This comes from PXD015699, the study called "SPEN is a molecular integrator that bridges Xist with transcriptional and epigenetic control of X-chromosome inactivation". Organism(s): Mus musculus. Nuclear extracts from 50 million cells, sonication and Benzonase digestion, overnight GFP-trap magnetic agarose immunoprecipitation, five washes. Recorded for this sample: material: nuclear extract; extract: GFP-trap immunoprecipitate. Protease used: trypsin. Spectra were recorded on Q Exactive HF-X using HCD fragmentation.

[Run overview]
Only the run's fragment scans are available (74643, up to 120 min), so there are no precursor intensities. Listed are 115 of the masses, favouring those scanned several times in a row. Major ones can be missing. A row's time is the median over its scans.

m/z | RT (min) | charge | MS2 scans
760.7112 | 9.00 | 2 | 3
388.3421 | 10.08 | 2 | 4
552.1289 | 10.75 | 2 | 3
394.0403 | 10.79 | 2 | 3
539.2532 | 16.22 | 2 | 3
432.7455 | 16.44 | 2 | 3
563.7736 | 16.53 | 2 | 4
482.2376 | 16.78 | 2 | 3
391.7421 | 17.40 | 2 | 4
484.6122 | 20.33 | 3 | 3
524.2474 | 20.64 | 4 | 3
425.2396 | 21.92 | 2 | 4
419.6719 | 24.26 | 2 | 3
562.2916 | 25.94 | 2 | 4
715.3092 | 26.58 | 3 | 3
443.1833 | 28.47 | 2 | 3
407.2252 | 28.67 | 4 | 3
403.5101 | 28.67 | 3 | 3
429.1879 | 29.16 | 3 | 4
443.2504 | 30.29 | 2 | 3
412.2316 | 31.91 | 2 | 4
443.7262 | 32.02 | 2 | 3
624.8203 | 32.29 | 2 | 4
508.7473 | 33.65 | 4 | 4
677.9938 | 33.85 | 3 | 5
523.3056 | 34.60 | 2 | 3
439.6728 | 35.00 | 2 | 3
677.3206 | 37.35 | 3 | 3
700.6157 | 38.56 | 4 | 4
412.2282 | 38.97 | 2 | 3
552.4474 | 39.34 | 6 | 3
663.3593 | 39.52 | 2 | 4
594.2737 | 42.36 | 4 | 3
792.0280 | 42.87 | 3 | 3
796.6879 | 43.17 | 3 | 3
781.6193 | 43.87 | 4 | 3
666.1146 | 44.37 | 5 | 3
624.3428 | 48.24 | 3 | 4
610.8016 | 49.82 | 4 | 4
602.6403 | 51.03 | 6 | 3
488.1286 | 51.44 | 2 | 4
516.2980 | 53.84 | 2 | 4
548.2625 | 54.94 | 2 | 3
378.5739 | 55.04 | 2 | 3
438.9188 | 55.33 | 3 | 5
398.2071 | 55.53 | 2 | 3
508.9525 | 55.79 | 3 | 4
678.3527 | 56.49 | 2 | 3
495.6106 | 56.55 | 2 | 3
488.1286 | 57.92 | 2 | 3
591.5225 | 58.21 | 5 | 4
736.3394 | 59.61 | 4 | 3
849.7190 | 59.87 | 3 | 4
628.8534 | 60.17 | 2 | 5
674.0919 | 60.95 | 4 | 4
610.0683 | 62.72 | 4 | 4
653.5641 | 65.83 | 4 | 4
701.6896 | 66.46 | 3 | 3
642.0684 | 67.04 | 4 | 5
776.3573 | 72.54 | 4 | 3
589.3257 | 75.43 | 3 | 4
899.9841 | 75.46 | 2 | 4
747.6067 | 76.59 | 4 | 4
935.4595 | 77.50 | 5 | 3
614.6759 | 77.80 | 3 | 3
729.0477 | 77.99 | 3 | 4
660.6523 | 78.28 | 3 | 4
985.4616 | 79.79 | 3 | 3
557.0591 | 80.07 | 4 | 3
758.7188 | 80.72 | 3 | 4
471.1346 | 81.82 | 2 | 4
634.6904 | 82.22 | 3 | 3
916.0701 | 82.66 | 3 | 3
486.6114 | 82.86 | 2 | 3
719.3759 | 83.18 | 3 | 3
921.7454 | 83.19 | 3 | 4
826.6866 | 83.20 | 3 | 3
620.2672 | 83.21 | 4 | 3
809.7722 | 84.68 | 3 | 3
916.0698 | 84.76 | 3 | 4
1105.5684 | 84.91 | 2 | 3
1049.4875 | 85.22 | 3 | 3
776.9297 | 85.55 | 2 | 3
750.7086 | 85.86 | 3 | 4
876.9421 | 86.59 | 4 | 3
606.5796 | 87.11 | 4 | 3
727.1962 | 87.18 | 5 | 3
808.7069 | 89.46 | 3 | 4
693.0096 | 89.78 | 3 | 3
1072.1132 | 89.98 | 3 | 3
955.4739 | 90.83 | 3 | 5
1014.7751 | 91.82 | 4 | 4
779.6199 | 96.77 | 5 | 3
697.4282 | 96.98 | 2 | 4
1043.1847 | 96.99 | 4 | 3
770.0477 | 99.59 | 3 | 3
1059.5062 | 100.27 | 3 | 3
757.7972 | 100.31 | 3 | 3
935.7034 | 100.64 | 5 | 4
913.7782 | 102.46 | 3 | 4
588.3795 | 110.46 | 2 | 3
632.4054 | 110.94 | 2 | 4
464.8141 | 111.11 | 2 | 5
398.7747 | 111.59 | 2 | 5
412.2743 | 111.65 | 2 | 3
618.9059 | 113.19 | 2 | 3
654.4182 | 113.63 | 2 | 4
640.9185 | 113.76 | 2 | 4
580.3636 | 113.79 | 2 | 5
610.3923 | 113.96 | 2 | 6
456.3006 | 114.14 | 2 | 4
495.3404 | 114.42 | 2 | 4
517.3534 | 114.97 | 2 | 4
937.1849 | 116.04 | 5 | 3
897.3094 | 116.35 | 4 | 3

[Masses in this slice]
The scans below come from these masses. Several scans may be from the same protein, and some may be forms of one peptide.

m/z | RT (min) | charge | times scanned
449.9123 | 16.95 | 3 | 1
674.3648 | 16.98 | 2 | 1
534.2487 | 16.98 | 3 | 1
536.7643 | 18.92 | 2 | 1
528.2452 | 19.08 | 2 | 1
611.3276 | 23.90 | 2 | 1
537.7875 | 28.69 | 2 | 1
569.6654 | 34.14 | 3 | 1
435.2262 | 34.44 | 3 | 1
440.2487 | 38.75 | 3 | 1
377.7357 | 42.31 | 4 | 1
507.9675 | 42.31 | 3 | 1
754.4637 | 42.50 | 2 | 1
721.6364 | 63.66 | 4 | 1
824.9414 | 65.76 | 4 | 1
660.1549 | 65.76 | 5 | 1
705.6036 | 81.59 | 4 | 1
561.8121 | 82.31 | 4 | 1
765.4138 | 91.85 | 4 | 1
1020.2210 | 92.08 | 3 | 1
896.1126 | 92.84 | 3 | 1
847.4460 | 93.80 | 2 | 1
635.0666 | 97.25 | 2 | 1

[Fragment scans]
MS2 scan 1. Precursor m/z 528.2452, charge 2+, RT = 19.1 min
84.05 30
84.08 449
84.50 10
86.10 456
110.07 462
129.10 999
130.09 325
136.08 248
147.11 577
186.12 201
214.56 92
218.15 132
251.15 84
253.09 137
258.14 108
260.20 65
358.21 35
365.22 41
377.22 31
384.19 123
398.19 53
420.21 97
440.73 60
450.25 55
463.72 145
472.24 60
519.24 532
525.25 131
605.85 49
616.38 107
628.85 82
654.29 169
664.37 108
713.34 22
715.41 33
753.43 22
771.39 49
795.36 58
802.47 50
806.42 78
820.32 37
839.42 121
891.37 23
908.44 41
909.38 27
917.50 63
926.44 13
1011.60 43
Call: ESGKEGCFAK (confident, 99%)
Marked peaks: y1+ 147.11, y2+ 218.15, y3+ 365.22, y5+ 525.25, y6+ 654.29, y8+ 839.42, y8++ 420.21, y9+ 926.44, y9++ 463.72, b9+ 909.38, y1-H2O+ 129.10, y1-NH3+ 130.09, b4-H2O+ 384.19, b8-H2O+ 820.32, b9-H2O+ 891.37, p-H2O++ 519.24, immonium E-H2O 84.05, immonium K-NH3 84.08

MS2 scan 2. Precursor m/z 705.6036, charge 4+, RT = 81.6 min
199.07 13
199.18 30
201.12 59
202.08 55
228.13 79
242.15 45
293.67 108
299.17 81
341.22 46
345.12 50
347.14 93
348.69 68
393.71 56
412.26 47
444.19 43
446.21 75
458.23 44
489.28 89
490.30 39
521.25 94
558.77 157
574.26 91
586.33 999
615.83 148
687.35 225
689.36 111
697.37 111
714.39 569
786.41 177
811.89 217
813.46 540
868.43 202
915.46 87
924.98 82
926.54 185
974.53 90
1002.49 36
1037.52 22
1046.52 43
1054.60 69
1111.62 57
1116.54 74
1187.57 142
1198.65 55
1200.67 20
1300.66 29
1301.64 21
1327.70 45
Call: unassigned

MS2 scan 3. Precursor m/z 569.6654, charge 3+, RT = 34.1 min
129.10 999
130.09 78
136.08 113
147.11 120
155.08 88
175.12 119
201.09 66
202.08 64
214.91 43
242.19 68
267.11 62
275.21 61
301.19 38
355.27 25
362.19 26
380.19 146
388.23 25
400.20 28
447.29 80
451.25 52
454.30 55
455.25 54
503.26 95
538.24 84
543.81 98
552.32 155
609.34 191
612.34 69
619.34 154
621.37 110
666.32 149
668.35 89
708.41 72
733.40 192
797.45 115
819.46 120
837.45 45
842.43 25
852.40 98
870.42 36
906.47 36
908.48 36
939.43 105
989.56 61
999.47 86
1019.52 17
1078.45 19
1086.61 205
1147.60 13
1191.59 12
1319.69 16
Call: IKIEHPGLSIGDTAKK (confident, 99%)
Marked peaks: y1+ 147.11, y2+ 275.21, y4+ 447.29, y6+ 619.34, y8+ 819.46, y10+ 989.56, y11+ 1086.61, y11++ 543.81, y12++ 612.34, y14++ 733.40, y15++ 797.45, b2+ 242.19, b3+ 355.27, b5+ 621.37, b7++ 388.23, y1-H2O+ 129.10, y1-NH3+ 130.09, y13-NH3++ 668.35, int IEH 380.19
Likely also present: TRGPQAGMAEVGPPGPGK/3 at m/z 569.63, with y3+ 301.19, y6+ 552.32, y7+ 609.34, y8+ 708.41, y9+ 837.45, b10+ 999.47

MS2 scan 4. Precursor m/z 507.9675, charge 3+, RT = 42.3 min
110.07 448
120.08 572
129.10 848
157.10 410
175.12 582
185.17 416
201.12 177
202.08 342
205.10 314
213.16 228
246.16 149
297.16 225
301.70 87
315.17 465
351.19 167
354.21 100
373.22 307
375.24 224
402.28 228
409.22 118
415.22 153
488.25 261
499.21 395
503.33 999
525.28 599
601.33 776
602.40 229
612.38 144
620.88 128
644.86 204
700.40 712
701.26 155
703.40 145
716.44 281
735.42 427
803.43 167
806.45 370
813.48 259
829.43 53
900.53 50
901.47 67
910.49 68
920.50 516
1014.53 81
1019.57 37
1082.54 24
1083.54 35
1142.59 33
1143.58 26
Call: [Gln->pyro-Glu]-QGLSRPLANVTVRK (confident, 99%)
Marked peaks: y3+ 402.28, y4+ 503.33, y5+ 602.40, y5++ 301.70, y6+ 716.44, y11++ 620.88, b5+ 525.28, b7+ 735.42, b8+ 806.45, b9+ 920.50, b10+ 1019.57, y1-H2O+ 129.10, int NVT-H2O 297.16, int NVT 315.17

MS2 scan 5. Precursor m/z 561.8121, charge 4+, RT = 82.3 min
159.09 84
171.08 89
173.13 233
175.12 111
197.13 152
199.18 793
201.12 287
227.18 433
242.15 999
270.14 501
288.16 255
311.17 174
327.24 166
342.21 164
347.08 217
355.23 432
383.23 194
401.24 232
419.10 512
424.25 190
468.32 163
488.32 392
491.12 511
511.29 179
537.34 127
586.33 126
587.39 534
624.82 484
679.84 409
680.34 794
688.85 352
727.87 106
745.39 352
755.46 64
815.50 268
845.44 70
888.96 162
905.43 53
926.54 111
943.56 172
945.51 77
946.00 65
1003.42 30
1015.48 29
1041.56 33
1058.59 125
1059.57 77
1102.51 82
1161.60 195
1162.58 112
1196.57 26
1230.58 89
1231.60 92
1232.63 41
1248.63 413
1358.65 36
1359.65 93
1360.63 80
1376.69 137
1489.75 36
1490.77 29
Call: GAIILSSLLQSCDQEVVNKVK (confident, 99%)
Marked peaks: y4+ 488.32, y5+ 587.39, y7+ 815.50, y8+ 943.56, y9+ 1058.59, y10+ 1161.60, y11+ 1248.63, y11++ 624.82, y12+ 1376.69, y12++ 688.85, y13++ 745.39, y15++ 845.44, y16++ 888.96, y17++ 945.51, b3+ 242.15, b4+ 355.23, b5+ 468.32, b8+ 755.46, y8-NH3+ 926.54, y9-NH3+ 1041.56, y11-NH3+ 1231.60, y12-NH3+ 1359.65, y12-H2O++ 679.84, y12-NH3++ 680.34, b6-H2O+ 537.34, a4+ 327.24, int LS-CO 173.13, int II-CO 199.18, int LS 201.12, int II 227.18, int LSS-H2O 270.14, int LSS 288.16, int VNK 342.21, int ILSS 401.24

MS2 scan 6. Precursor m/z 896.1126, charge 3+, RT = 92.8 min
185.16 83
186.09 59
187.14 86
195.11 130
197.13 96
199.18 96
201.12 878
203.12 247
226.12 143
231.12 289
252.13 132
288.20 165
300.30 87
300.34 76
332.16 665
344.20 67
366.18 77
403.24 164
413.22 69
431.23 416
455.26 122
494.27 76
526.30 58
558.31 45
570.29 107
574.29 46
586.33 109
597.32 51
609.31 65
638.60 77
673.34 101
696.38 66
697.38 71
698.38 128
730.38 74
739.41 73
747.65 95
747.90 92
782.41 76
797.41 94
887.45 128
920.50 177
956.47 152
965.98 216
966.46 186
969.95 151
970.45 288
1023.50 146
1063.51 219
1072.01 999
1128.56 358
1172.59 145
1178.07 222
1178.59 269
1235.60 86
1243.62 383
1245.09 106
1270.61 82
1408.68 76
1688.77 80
Call: TVMVIPDDRMNEIMETLKDHLSV (probable, 90%)
Marked peaks: y4+ 455.26, y5+ 570.29, y6+ 698.38, y10+ 1172.59, y16++ 965.98, y17++ 1023.50, y18++ 1072.01, y19++ 1128.56, y20++ 1178.07, y21++ 1243.62, b2+ 201.12, b3+ 332.16, b4+ 431.23, y18-NH3++ 1063.51, b4-H2O+ 413.22, b5-H2O+ 526.30, a4+ 403.24, int VM-CO 203.12, int VM 231.12, int MVI 344.20, int DHL 366.18

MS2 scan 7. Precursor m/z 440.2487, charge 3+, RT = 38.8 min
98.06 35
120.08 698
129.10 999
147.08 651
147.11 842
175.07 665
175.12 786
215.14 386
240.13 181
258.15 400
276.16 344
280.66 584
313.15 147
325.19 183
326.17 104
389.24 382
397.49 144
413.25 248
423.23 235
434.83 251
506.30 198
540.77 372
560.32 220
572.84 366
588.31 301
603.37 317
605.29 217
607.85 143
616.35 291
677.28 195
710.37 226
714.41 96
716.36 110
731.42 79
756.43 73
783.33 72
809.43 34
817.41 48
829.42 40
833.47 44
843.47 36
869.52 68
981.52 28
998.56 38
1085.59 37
Call: SSSRGIQTLLEK (confident, 99%)
Marked peaks: y1+ 147.11, y2+ 276.16, y3+ 389.24, y5+ 603.37, y6+ 731.42, y10++ 572.84, y11++ 616.35, b2+ 175.07, b6+ 588.31, b7+ 716.36, b8+ 817.41, y1-H2O+ 129.10, y2-H2O+ 258.15, y6-NH3+ 714.41, y11-NH3++ 607.85, a2+ 147.08, a6+ 560.32, int TL 215.14

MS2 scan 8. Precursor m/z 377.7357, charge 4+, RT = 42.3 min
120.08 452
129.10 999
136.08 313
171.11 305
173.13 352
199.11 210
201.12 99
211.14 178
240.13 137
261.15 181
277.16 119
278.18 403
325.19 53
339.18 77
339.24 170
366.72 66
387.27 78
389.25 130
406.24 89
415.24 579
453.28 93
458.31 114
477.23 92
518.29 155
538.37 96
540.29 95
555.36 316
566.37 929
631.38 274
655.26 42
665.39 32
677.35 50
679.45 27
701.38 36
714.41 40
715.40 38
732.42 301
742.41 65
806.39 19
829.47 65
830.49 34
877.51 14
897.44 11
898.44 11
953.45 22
Call: GGLKPLIPTLEKNK (confident, 99%)
Marked peaks: y2+ 261.15, y3+ 389.25, y4+ 518.29, y5+ 631.38, y6+ 732.42, y6++ 366.72, y7+ 829.47, y7++ 415.24, y7+++ 277.16, b5+ 453.28, b6+ 566.37, b7+ 679.45, y1-H2O+ 129.10, y6-H2O+ 714.41, y6-NH3+ 715.40, y7-H2O++ 406.24, a6+ 538.37, int LKP 339.24

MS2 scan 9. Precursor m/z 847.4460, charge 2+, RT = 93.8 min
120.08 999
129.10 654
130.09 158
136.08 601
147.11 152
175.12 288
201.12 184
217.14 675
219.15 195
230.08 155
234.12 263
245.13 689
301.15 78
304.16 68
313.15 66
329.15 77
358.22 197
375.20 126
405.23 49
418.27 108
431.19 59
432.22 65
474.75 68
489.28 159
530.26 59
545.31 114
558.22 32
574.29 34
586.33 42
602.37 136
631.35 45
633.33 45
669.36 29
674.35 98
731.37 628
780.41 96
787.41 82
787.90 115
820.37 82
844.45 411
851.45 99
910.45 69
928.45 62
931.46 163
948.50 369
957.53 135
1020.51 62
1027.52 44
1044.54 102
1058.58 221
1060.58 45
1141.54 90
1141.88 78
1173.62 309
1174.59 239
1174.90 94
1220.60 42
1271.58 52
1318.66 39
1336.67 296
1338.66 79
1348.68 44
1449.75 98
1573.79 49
Call: MLLYDTLLGELQER (confident, 99%)
Marked peaks: y1+ 175.12, y2+ 304.16, y3+ 432.22, y4+ 545.31, y5+ 674.35, y6+ 731.37, y7+ 844.45, y8+ 957.53, y9+ 1058.58, y10+ 1173.62, y11+ 1336.67, y12+ 1449.75, b2+ 245.13, b3+ 358.22, y11-H2O+ 1318.66, a2+ 217.14, immonium Y 136.08

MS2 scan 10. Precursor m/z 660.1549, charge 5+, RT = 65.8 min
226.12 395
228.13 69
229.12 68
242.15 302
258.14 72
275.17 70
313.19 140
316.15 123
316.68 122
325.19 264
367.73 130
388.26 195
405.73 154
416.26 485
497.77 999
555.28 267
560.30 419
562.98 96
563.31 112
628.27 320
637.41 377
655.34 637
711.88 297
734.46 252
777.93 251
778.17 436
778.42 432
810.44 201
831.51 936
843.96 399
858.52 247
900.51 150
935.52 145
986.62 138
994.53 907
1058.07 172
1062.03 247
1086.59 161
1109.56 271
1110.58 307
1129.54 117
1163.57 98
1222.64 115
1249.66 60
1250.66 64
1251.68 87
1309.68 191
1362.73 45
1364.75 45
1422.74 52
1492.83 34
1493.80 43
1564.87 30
Call: TSPQVLGHILKPGTTESGALSLDPSHIGDLQK (probable, 90%)
Marked peaks: y2+ 275.17, y3+ 388.26, y5+ 560.30, y7+ 810.44, y7++ 405.73, y9+ 994.53, y9++ 497.77, y10+ 1109.56, y10++ 555.28, y11+ 1222.64, y12+ 1309.68, y12++ 655.34, y13++ 711.88, y14+ 1493.80, y21++ 1062.03, a3+ 258.14, int PQ 226.12, int QV 228.13, int LD 229.12, int LQ 242.15, int SLD 316.15, int PQV 325.19

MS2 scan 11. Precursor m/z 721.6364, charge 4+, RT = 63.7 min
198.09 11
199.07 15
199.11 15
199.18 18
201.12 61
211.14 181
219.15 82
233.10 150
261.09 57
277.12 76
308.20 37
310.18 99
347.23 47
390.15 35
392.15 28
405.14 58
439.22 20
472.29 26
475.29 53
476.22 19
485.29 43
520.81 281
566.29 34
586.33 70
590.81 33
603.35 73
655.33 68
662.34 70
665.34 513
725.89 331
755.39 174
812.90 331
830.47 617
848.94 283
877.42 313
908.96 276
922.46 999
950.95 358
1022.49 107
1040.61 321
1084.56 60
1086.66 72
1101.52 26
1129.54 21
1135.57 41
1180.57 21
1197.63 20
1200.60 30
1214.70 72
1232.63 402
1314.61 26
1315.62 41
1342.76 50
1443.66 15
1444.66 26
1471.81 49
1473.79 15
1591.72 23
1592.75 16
Call: LRLEEVGAERAPEYTEPLGGLQQSLK (probable, 90%)
Marked peaks: y3+ 347.23, y4+ 475.29, y5+ 603.35, y8+ 830.47, y9++ 472.29, y10+ 1040.61, y10++ 520.81, b13++ 725.89, b16++ 922.46, b20++ 1084.56, y5-NH3+ 586.33, b15-H2O++ 848.94, int SL 201.12, int PL 211.14
Likely also present: SVVCSDVEQQVIVIEEEKK/3 at m/z 721.04, with b5+ 476.22, y5+ 662.34, y10+ 1214.70, y11+ 1342.76, y12+ 1471.81

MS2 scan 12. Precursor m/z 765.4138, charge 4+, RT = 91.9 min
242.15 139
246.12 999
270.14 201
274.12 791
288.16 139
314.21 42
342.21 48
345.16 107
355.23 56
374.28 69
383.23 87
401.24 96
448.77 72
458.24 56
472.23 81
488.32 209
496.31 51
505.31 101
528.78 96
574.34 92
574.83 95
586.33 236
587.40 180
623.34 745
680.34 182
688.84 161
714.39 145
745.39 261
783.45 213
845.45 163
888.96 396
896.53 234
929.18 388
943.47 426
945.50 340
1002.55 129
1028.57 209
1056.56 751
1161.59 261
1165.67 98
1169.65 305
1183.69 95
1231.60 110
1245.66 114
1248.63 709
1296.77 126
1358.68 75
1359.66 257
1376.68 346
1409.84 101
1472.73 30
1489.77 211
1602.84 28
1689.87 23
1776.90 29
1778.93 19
Compared with scan 5, the neutral mass is about 814.41 Da heavier. Recurring here: that scan's y10+, y11+, y12+, y12++, y13++, y15++, y16++ and y17++. Shifted by that mass: that scan's b3+ to 1056.56 (b10+ here), b4+ to 1169.65 (b11+ here).
Call: SWASINRGAIILSSLLQSCDQEVVNKVK (confident, 99%)
Marked peaks: y3+ 374.28, y4+ 488.32, y5+ 587.40, y10+ 1161.59, y11+ 1248.63, y12+ 1376.68, y12++ 688.84, y13+ 1489.77, y13++ 745.39, y14+ 1602.84, y15+ 1689.87, y15++ 845.45, y16+ 1776.90, y16++ 888.96, y17++ 945.50, y26+++ 929.18, b2+ 274.12, b3+ 345.16, b9+ 943.47, b9++ 472.23, b10+ 1056.56, b10++ 528.78, b11+ 1169.65, y11-NH3+ 1231.60, y12-H2O+ 1358.68, y12-NH3+ 1359.66, y12-NH3++ 680.34, y13-NH3+ 1472.73, a2+ 246.12, a10+ 1028.57, int LQ 242.15, int LSS-H2O 270.14, int LSS 288.16, int ILS 314.21, int VNK 342.21, int LLQ 355.23, int ILSS 401.24, int WASI 458.24

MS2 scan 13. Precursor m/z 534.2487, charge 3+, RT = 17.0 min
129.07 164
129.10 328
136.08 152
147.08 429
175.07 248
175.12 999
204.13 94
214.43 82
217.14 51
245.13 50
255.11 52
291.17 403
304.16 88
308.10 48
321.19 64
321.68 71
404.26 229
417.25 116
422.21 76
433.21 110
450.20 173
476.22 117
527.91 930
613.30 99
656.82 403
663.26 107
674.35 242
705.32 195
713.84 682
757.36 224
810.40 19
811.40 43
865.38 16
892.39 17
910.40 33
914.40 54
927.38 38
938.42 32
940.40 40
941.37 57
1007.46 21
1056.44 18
Call: SSNSEREHEQIER (confident, 99%)
Marked peaks: y1+ 175.12, y2+ 304.16, y3+ 417.25, y5+ 674.35, y9++ 613.30, y10++ 656.82, y11++ 713.84, y12++ 757.36, b2+ 175.07, b9+ 1056.44, y11-NH3++ 705.32, a2+ 147.08

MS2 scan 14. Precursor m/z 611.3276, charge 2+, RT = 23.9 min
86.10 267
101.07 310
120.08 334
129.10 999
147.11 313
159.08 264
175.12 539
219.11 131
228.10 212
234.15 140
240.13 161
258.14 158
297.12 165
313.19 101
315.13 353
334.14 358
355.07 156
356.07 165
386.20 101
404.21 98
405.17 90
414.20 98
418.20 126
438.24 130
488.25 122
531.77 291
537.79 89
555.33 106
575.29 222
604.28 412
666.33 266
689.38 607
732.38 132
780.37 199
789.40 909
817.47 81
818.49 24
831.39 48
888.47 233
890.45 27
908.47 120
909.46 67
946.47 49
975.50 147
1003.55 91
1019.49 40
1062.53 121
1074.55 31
Call: FADAKPVSTASK (confident, 99%)
Marked peaks: y1+ 147.11, y2+ 234.15, y7+ 689.38, y8+ 817.47, y10+ 1003.55, y11++ 537.79, b2+ 219.11, b3+ 334.14, y1-H2O+ 129.10, int ADAK 386.20, immonium F 120.08
Likely also present: LAQKNPMYQK/2 at m/z 610.83, with b3+ 313.19, y3+ 438.24, y5+ 666.33, y6+ 780.37, y7+ 908.47, b9+ 1074.55

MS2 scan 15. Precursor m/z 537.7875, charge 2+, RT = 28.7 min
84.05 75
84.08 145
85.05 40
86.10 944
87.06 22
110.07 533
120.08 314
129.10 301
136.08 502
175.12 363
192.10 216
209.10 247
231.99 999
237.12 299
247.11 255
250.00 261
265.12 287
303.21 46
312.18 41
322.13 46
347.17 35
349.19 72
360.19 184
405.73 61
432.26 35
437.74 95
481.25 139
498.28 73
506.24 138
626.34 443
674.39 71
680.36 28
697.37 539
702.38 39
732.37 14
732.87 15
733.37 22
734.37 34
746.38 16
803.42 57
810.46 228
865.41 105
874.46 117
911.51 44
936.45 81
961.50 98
Call: YTIAGASVHR (confident, 99%)
Marked peaks: y1+ 175.12, y2+ 312.18, y4+ 498.28, y6+ 626.34, y7+ 697.37, y7++ 349.19, y8+ 810.46, y8++ 405.73, y9+ 911.51, b2+ 265.12, y4-NH3+ 481.25, b2-H2O+ 247.11, b3-H2O+ 360.19, a2+ 237.12, immonium L/I 86.10, immonium H 110.07, immonium Y 136.08

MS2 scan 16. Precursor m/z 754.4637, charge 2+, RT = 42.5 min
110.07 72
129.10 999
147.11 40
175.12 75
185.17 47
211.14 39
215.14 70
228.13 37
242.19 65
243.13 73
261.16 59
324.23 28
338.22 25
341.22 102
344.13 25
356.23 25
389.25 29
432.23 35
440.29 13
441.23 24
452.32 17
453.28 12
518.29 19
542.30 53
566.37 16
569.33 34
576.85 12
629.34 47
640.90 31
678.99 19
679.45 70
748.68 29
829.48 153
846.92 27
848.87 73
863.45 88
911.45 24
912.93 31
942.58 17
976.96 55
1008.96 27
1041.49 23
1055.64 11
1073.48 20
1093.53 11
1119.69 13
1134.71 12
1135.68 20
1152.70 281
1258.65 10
The same neutral mass as scan 8, at another charge and at about the same time. Shared peaks include that scan's b5+, b6+, b7+, y2+, y3+, y4+ and y7+.
Call: GGLKPLIPTLEKNK (confident, 99%)
Marked peaks: y1+ 147.11, y2+ 261.16, y3+ 389.25, y4+ 518.29, y7+ 829.48, y9+ 1055.64, y10+ 1152.70, y10++ 576.85, y11++ 640.90, b3+ 228.13, b4+ 356.23, b5+ 453.28, b6+ 566.37, b7+ 679.45, b11+ 1119.69, y1-H2O+ 129.10, y10-NH3+ 1135.68, b4-H2O+ 338.22, int PLI 324.23, int PTLE 441.23, int LKPL 452.32, int PTLEK 569.33
Likely also present: VLQVKPMDMEETPHSPQAAR/3 at m/z 755.38, with y1+ 175.12, b3+ 341.22, b4+ 440.29, y5+ 542.30, y6+ 629.34, y8+ 863.45, y10+ 1093.53

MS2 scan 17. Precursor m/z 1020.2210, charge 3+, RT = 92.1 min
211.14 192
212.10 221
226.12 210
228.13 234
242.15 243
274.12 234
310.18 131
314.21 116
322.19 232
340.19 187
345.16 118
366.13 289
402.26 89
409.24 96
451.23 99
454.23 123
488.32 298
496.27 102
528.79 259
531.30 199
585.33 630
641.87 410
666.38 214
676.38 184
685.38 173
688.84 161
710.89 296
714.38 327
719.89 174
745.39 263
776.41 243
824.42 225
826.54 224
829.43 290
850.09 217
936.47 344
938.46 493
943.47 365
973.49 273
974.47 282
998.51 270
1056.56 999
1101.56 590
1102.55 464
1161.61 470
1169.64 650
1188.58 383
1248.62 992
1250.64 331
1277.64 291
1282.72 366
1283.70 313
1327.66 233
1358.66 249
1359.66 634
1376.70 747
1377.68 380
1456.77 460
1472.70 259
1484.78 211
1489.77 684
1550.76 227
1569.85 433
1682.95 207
The same neutral mass as scan 12, in a different charge state and at about the same time. Recurring here: that scan's b11+, y4+, y10+, y11+, y12+, y12++, y13+ and y13++.
Call: SWASINRGAIILSSLLQSCDQEVVNKVK (probable, 90%)
Marked peaks: y4+ 488.32, y10+ 1161.61, y11+ 1248.62, y12+ 1376.70, y12++ 688.84, y13+ 1489.77, y13++ 745.39, b2+ 274.12, b3+ 345.16, b9+ 943.47, b10+ 1056.56, b10++ 528.79, b11+ 1169.64, b11++ 585.33, b12+ 1282.72, b12++ 641.87, b13++ 685.38, b14+ 1456.77, b15+ 1569.85, b16+ 1682.95, y12-H2O+ 1358.66, y12-NH3+ 1359.66, b13-H2O++ 676.38, b14-H2O++ 719.89, b24-NH3++ 1277.64, int IN 228.13, int LQ 242.15, int ILS 314.21

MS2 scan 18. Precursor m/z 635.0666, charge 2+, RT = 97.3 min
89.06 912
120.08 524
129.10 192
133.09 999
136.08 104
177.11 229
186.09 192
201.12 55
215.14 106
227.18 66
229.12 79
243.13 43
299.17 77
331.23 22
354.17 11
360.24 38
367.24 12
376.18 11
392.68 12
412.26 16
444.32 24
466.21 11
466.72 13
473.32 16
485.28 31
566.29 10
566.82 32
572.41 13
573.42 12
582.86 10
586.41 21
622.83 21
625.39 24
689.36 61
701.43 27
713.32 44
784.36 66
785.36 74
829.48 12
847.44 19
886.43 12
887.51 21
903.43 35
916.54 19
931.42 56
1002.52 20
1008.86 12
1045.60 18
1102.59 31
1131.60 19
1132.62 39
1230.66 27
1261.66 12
Call: unknown

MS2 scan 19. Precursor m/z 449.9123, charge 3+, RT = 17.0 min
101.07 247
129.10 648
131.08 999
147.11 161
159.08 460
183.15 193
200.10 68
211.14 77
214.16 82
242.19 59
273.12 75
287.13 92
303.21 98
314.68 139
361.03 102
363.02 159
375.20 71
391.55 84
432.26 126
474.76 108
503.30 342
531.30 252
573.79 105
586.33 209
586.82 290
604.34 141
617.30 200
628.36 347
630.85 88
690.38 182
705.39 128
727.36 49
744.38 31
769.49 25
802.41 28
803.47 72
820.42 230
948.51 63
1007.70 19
Call: SAQLKDTTAERK (confident, 99%)
Marked peaks: y1+ 147.11, y2+ 303.21, y3+ 432.26, y4+ 503.30, y5+ 604.34, y6+ 705.39, y7+ 820.42, y8+ 948.51, y8++ 474.76, y9++ 531.30, y11++ 630.85, b2+ 159.08, b3+ 287.13, b7+ 744.38, y1-H2O+ 129.10, y5-H2O+ 586.33, y7-H2O+ 802.41, y10-NH3++ 586.82, b7-NH3+ 727.36, a2+ 131.08, int AQ 200.10, int LK 242.19, immonium Q 101.07

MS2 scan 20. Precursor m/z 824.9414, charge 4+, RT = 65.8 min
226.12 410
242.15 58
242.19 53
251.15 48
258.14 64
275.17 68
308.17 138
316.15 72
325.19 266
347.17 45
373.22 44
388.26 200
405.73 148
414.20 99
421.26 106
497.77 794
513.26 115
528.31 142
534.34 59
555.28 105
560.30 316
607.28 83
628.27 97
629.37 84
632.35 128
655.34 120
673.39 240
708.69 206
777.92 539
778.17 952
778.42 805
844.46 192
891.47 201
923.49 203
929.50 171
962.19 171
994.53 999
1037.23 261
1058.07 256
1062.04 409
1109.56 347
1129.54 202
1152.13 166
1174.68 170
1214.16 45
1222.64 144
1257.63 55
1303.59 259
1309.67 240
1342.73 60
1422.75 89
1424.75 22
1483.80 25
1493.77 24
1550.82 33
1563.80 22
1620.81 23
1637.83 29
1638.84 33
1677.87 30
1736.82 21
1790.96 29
Same neutral mass as scan 10, in a different charge state and at about the same time. The peaks in common include that scan's y9+, y9++, y10+, y10++, y11+, y12+, y12++ and y21++.
Call: TSPQVLGHILKPGTTESGALSLDPSHIGDLQK (probable, 90%)
Marked peaks: y2+ 275.17, y3+ 388.26, y5+ 560.30, y6+ 673.39, y7++ 405.73, y9+ 994.53, y9++ 497.77, y10+ 1109.56, y10++ 555.28, y11+ 1222.64, y12+ 1309.67, y12++ 655.34, y13+ 1422.75, y15+ 1550.82, y21++ 1062.04, y30++++ 777.92, b4+ 414.20, b5+ 513.26, y16-NH3+ 1620.81, a3+ 258.14, int PQ 226.12, int LQ 242.15, int LK 242.19, int HI 251.15, int LGH 308.17, int SLD 316.15, int PQV 325.19, int LGHI 421.26, int PSHIGD 607.28, int PQVLGH 632.35, y30++++ isotope 778.17, y30++++ 2nd isotope 778.42

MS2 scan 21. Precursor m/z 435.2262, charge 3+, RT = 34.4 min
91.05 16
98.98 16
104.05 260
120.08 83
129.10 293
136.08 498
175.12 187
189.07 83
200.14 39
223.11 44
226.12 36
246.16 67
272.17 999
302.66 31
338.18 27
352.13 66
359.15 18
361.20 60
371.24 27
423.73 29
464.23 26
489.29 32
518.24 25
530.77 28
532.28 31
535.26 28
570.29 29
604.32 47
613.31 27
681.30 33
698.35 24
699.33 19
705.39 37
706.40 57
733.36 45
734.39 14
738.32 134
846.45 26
Call: DKDVLEDKWR (confident, 99%)
Marked peaks: y1+ 175.12, y2+ 361.20, y3+ 489.29, y4+ 604.32, y4++ 302.66, y5+ 733.36, y6+ 846.45, y6++ 423.73, y8++ 530.77, b3+ 359.15, b2-H2O+ 226.12
Likely also present: MGYMDPR/2 at m/z 435.19, with b2+ 189.07, y2+ 272.17, b3+ 352.13, y4+ 518.24, y5+ 681.30, y6+ 738.32

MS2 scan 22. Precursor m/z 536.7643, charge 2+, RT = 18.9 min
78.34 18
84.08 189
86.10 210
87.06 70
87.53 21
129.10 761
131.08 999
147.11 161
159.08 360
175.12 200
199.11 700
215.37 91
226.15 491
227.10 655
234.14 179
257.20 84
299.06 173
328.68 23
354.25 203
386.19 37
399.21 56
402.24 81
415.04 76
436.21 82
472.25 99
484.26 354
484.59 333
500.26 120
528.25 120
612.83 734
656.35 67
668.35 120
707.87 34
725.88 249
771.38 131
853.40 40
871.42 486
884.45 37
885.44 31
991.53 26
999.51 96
Call: GMLDKESHR (probable, 90%)
Marked peaks: y1+ 175.12, y3+ 399.21, y4+ 528.25, y5+ 656.35, y5++ 328.68, y6+ 771.38, y6++ 386.19, y7+ 884.45, immonium K-NH3 84.08, immonium L/I 86.10

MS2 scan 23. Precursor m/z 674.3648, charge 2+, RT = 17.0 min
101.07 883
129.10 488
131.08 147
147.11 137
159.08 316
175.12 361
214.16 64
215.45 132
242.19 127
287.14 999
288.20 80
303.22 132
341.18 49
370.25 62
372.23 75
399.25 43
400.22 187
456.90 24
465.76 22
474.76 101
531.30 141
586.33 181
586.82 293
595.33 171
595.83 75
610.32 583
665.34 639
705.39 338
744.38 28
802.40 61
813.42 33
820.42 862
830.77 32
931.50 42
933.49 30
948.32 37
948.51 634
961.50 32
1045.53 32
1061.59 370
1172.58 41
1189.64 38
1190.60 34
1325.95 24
Same neutral mass as scan 19, in a different charge state and at about the same time. Recurring here: scan 19's b3+, y1+, y2+, y6+, y7+, y8+, y8++ and y9++.
Call: SAQLKDTTAERK (confident, 99%)
Marked peaks: y1+ 147.11, y2+ 303.22, y6+ 705.39, y7+ 820.42, y8+ 948.51, y8++ 474.76, y9+ 1061.59, y9++ 531.30, y10++ 595.33, b2+ 159.08, b3+ 287.14, b4+ 400.22, b10+ 1045.53, y1-H2O+ 129.10, y5-H2O+ 586.33, y7-H2O+ 802.40, y8-NH3+ 931.50, y8-H2O++ 465.76, y10-NH3++ 586.82, a2+ 131.08, a4+ 372.23, int LK 242.19, int QLK 370.25, immonium Q 101.07

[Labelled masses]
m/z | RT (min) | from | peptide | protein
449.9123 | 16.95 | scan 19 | SAQLKDTTAERK | Ckap2
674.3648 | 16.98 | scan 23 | SAQLKDTTAERK | Ckap2
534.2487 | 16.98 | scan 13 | SSNSEREHEQIER | Brd7
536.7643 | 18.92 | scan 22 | GMLDKESHR | Ckap2
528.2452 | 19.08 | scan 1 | ESGKEGCFAK | Pum3
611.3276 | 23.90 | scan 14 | FADAKPVSTASK | Ckap2
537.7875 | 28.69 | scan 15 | YTIAGASVHR | Ckap2
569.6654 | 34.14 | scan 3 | IKIEHPGLSIGDTAKK | Hmgb2
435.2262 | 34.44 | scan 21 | DKDVLEDKWR | Brd7
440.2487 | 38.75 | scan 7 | SSSRGIQTLLEK | Pum3
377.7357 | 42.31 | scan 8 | GGLKPLIPTLEKNK | Pum3
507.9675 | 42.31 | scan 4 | [Gln->pyro-Glu]-QGLSRPLANVTVRK | Ckap2
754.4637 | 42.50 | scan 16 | GGLKPLIPTLEKNK | Pum3
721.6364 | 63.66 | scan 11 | LRLEEVGAERAPEYTEPLGGLQQSLK | Brms1
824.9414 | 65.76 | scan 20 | TSPQVLGHILKPGTTESGALSLDPSHIGDLQK | Nufip2
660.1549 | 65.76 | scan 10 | TSPQVLGHILKPGTTESGALSLDPSHIGDLQK | Nufip2
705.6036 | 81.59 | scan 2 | unknown | -
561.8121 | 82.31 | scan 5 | GAIILSSLLQSCDQEVVNKVK | Pum3
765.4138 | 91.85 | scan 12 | SWASINRGAIILSSLLQSCDQEVVNKVK | Pum3
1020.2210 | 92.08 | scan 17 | SWASINRGAIILSSLLQSCDQEVVNKVK | Pum3
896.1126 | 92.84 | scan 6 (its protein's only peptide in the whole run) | TVMVIPDDRMNEIMETLKDHLSV | Bccip (rests on one peptide)
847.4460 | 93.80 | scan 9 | MLLYDTLLGELQER | Brms1
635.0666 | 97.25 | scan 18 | unknown | -

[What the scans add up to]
- Scans 1, 5, 7, 8, 12, 16 and 17: 5 peptides of Pumilio homolog 3 (Pum3, Q8BKS9). These scans cover residues 569-578 and 591-644 of its 647 residues.
- Scans 4, 14, 15, 19, 22 and 23: 5 peptides of Cytoskeleton-associated protein 2 (Ckap2, Q3V1H1). These scans cover residues 235-246, 267-289 and 336-357 of its 664 residues.
- Scans 9 and 11: 2 peptides of Breast cancer metastasis-suppressor 1 homolog (Brms1, Q99N20). These scans cover residues 88-113 and 150-163 of its 246 residues.
- Scans 13 and 21: 2 peptides of Bromodomain-containing protein 7 (Brd7, O88665). These scans cover residues 298-320 of its 651 residues.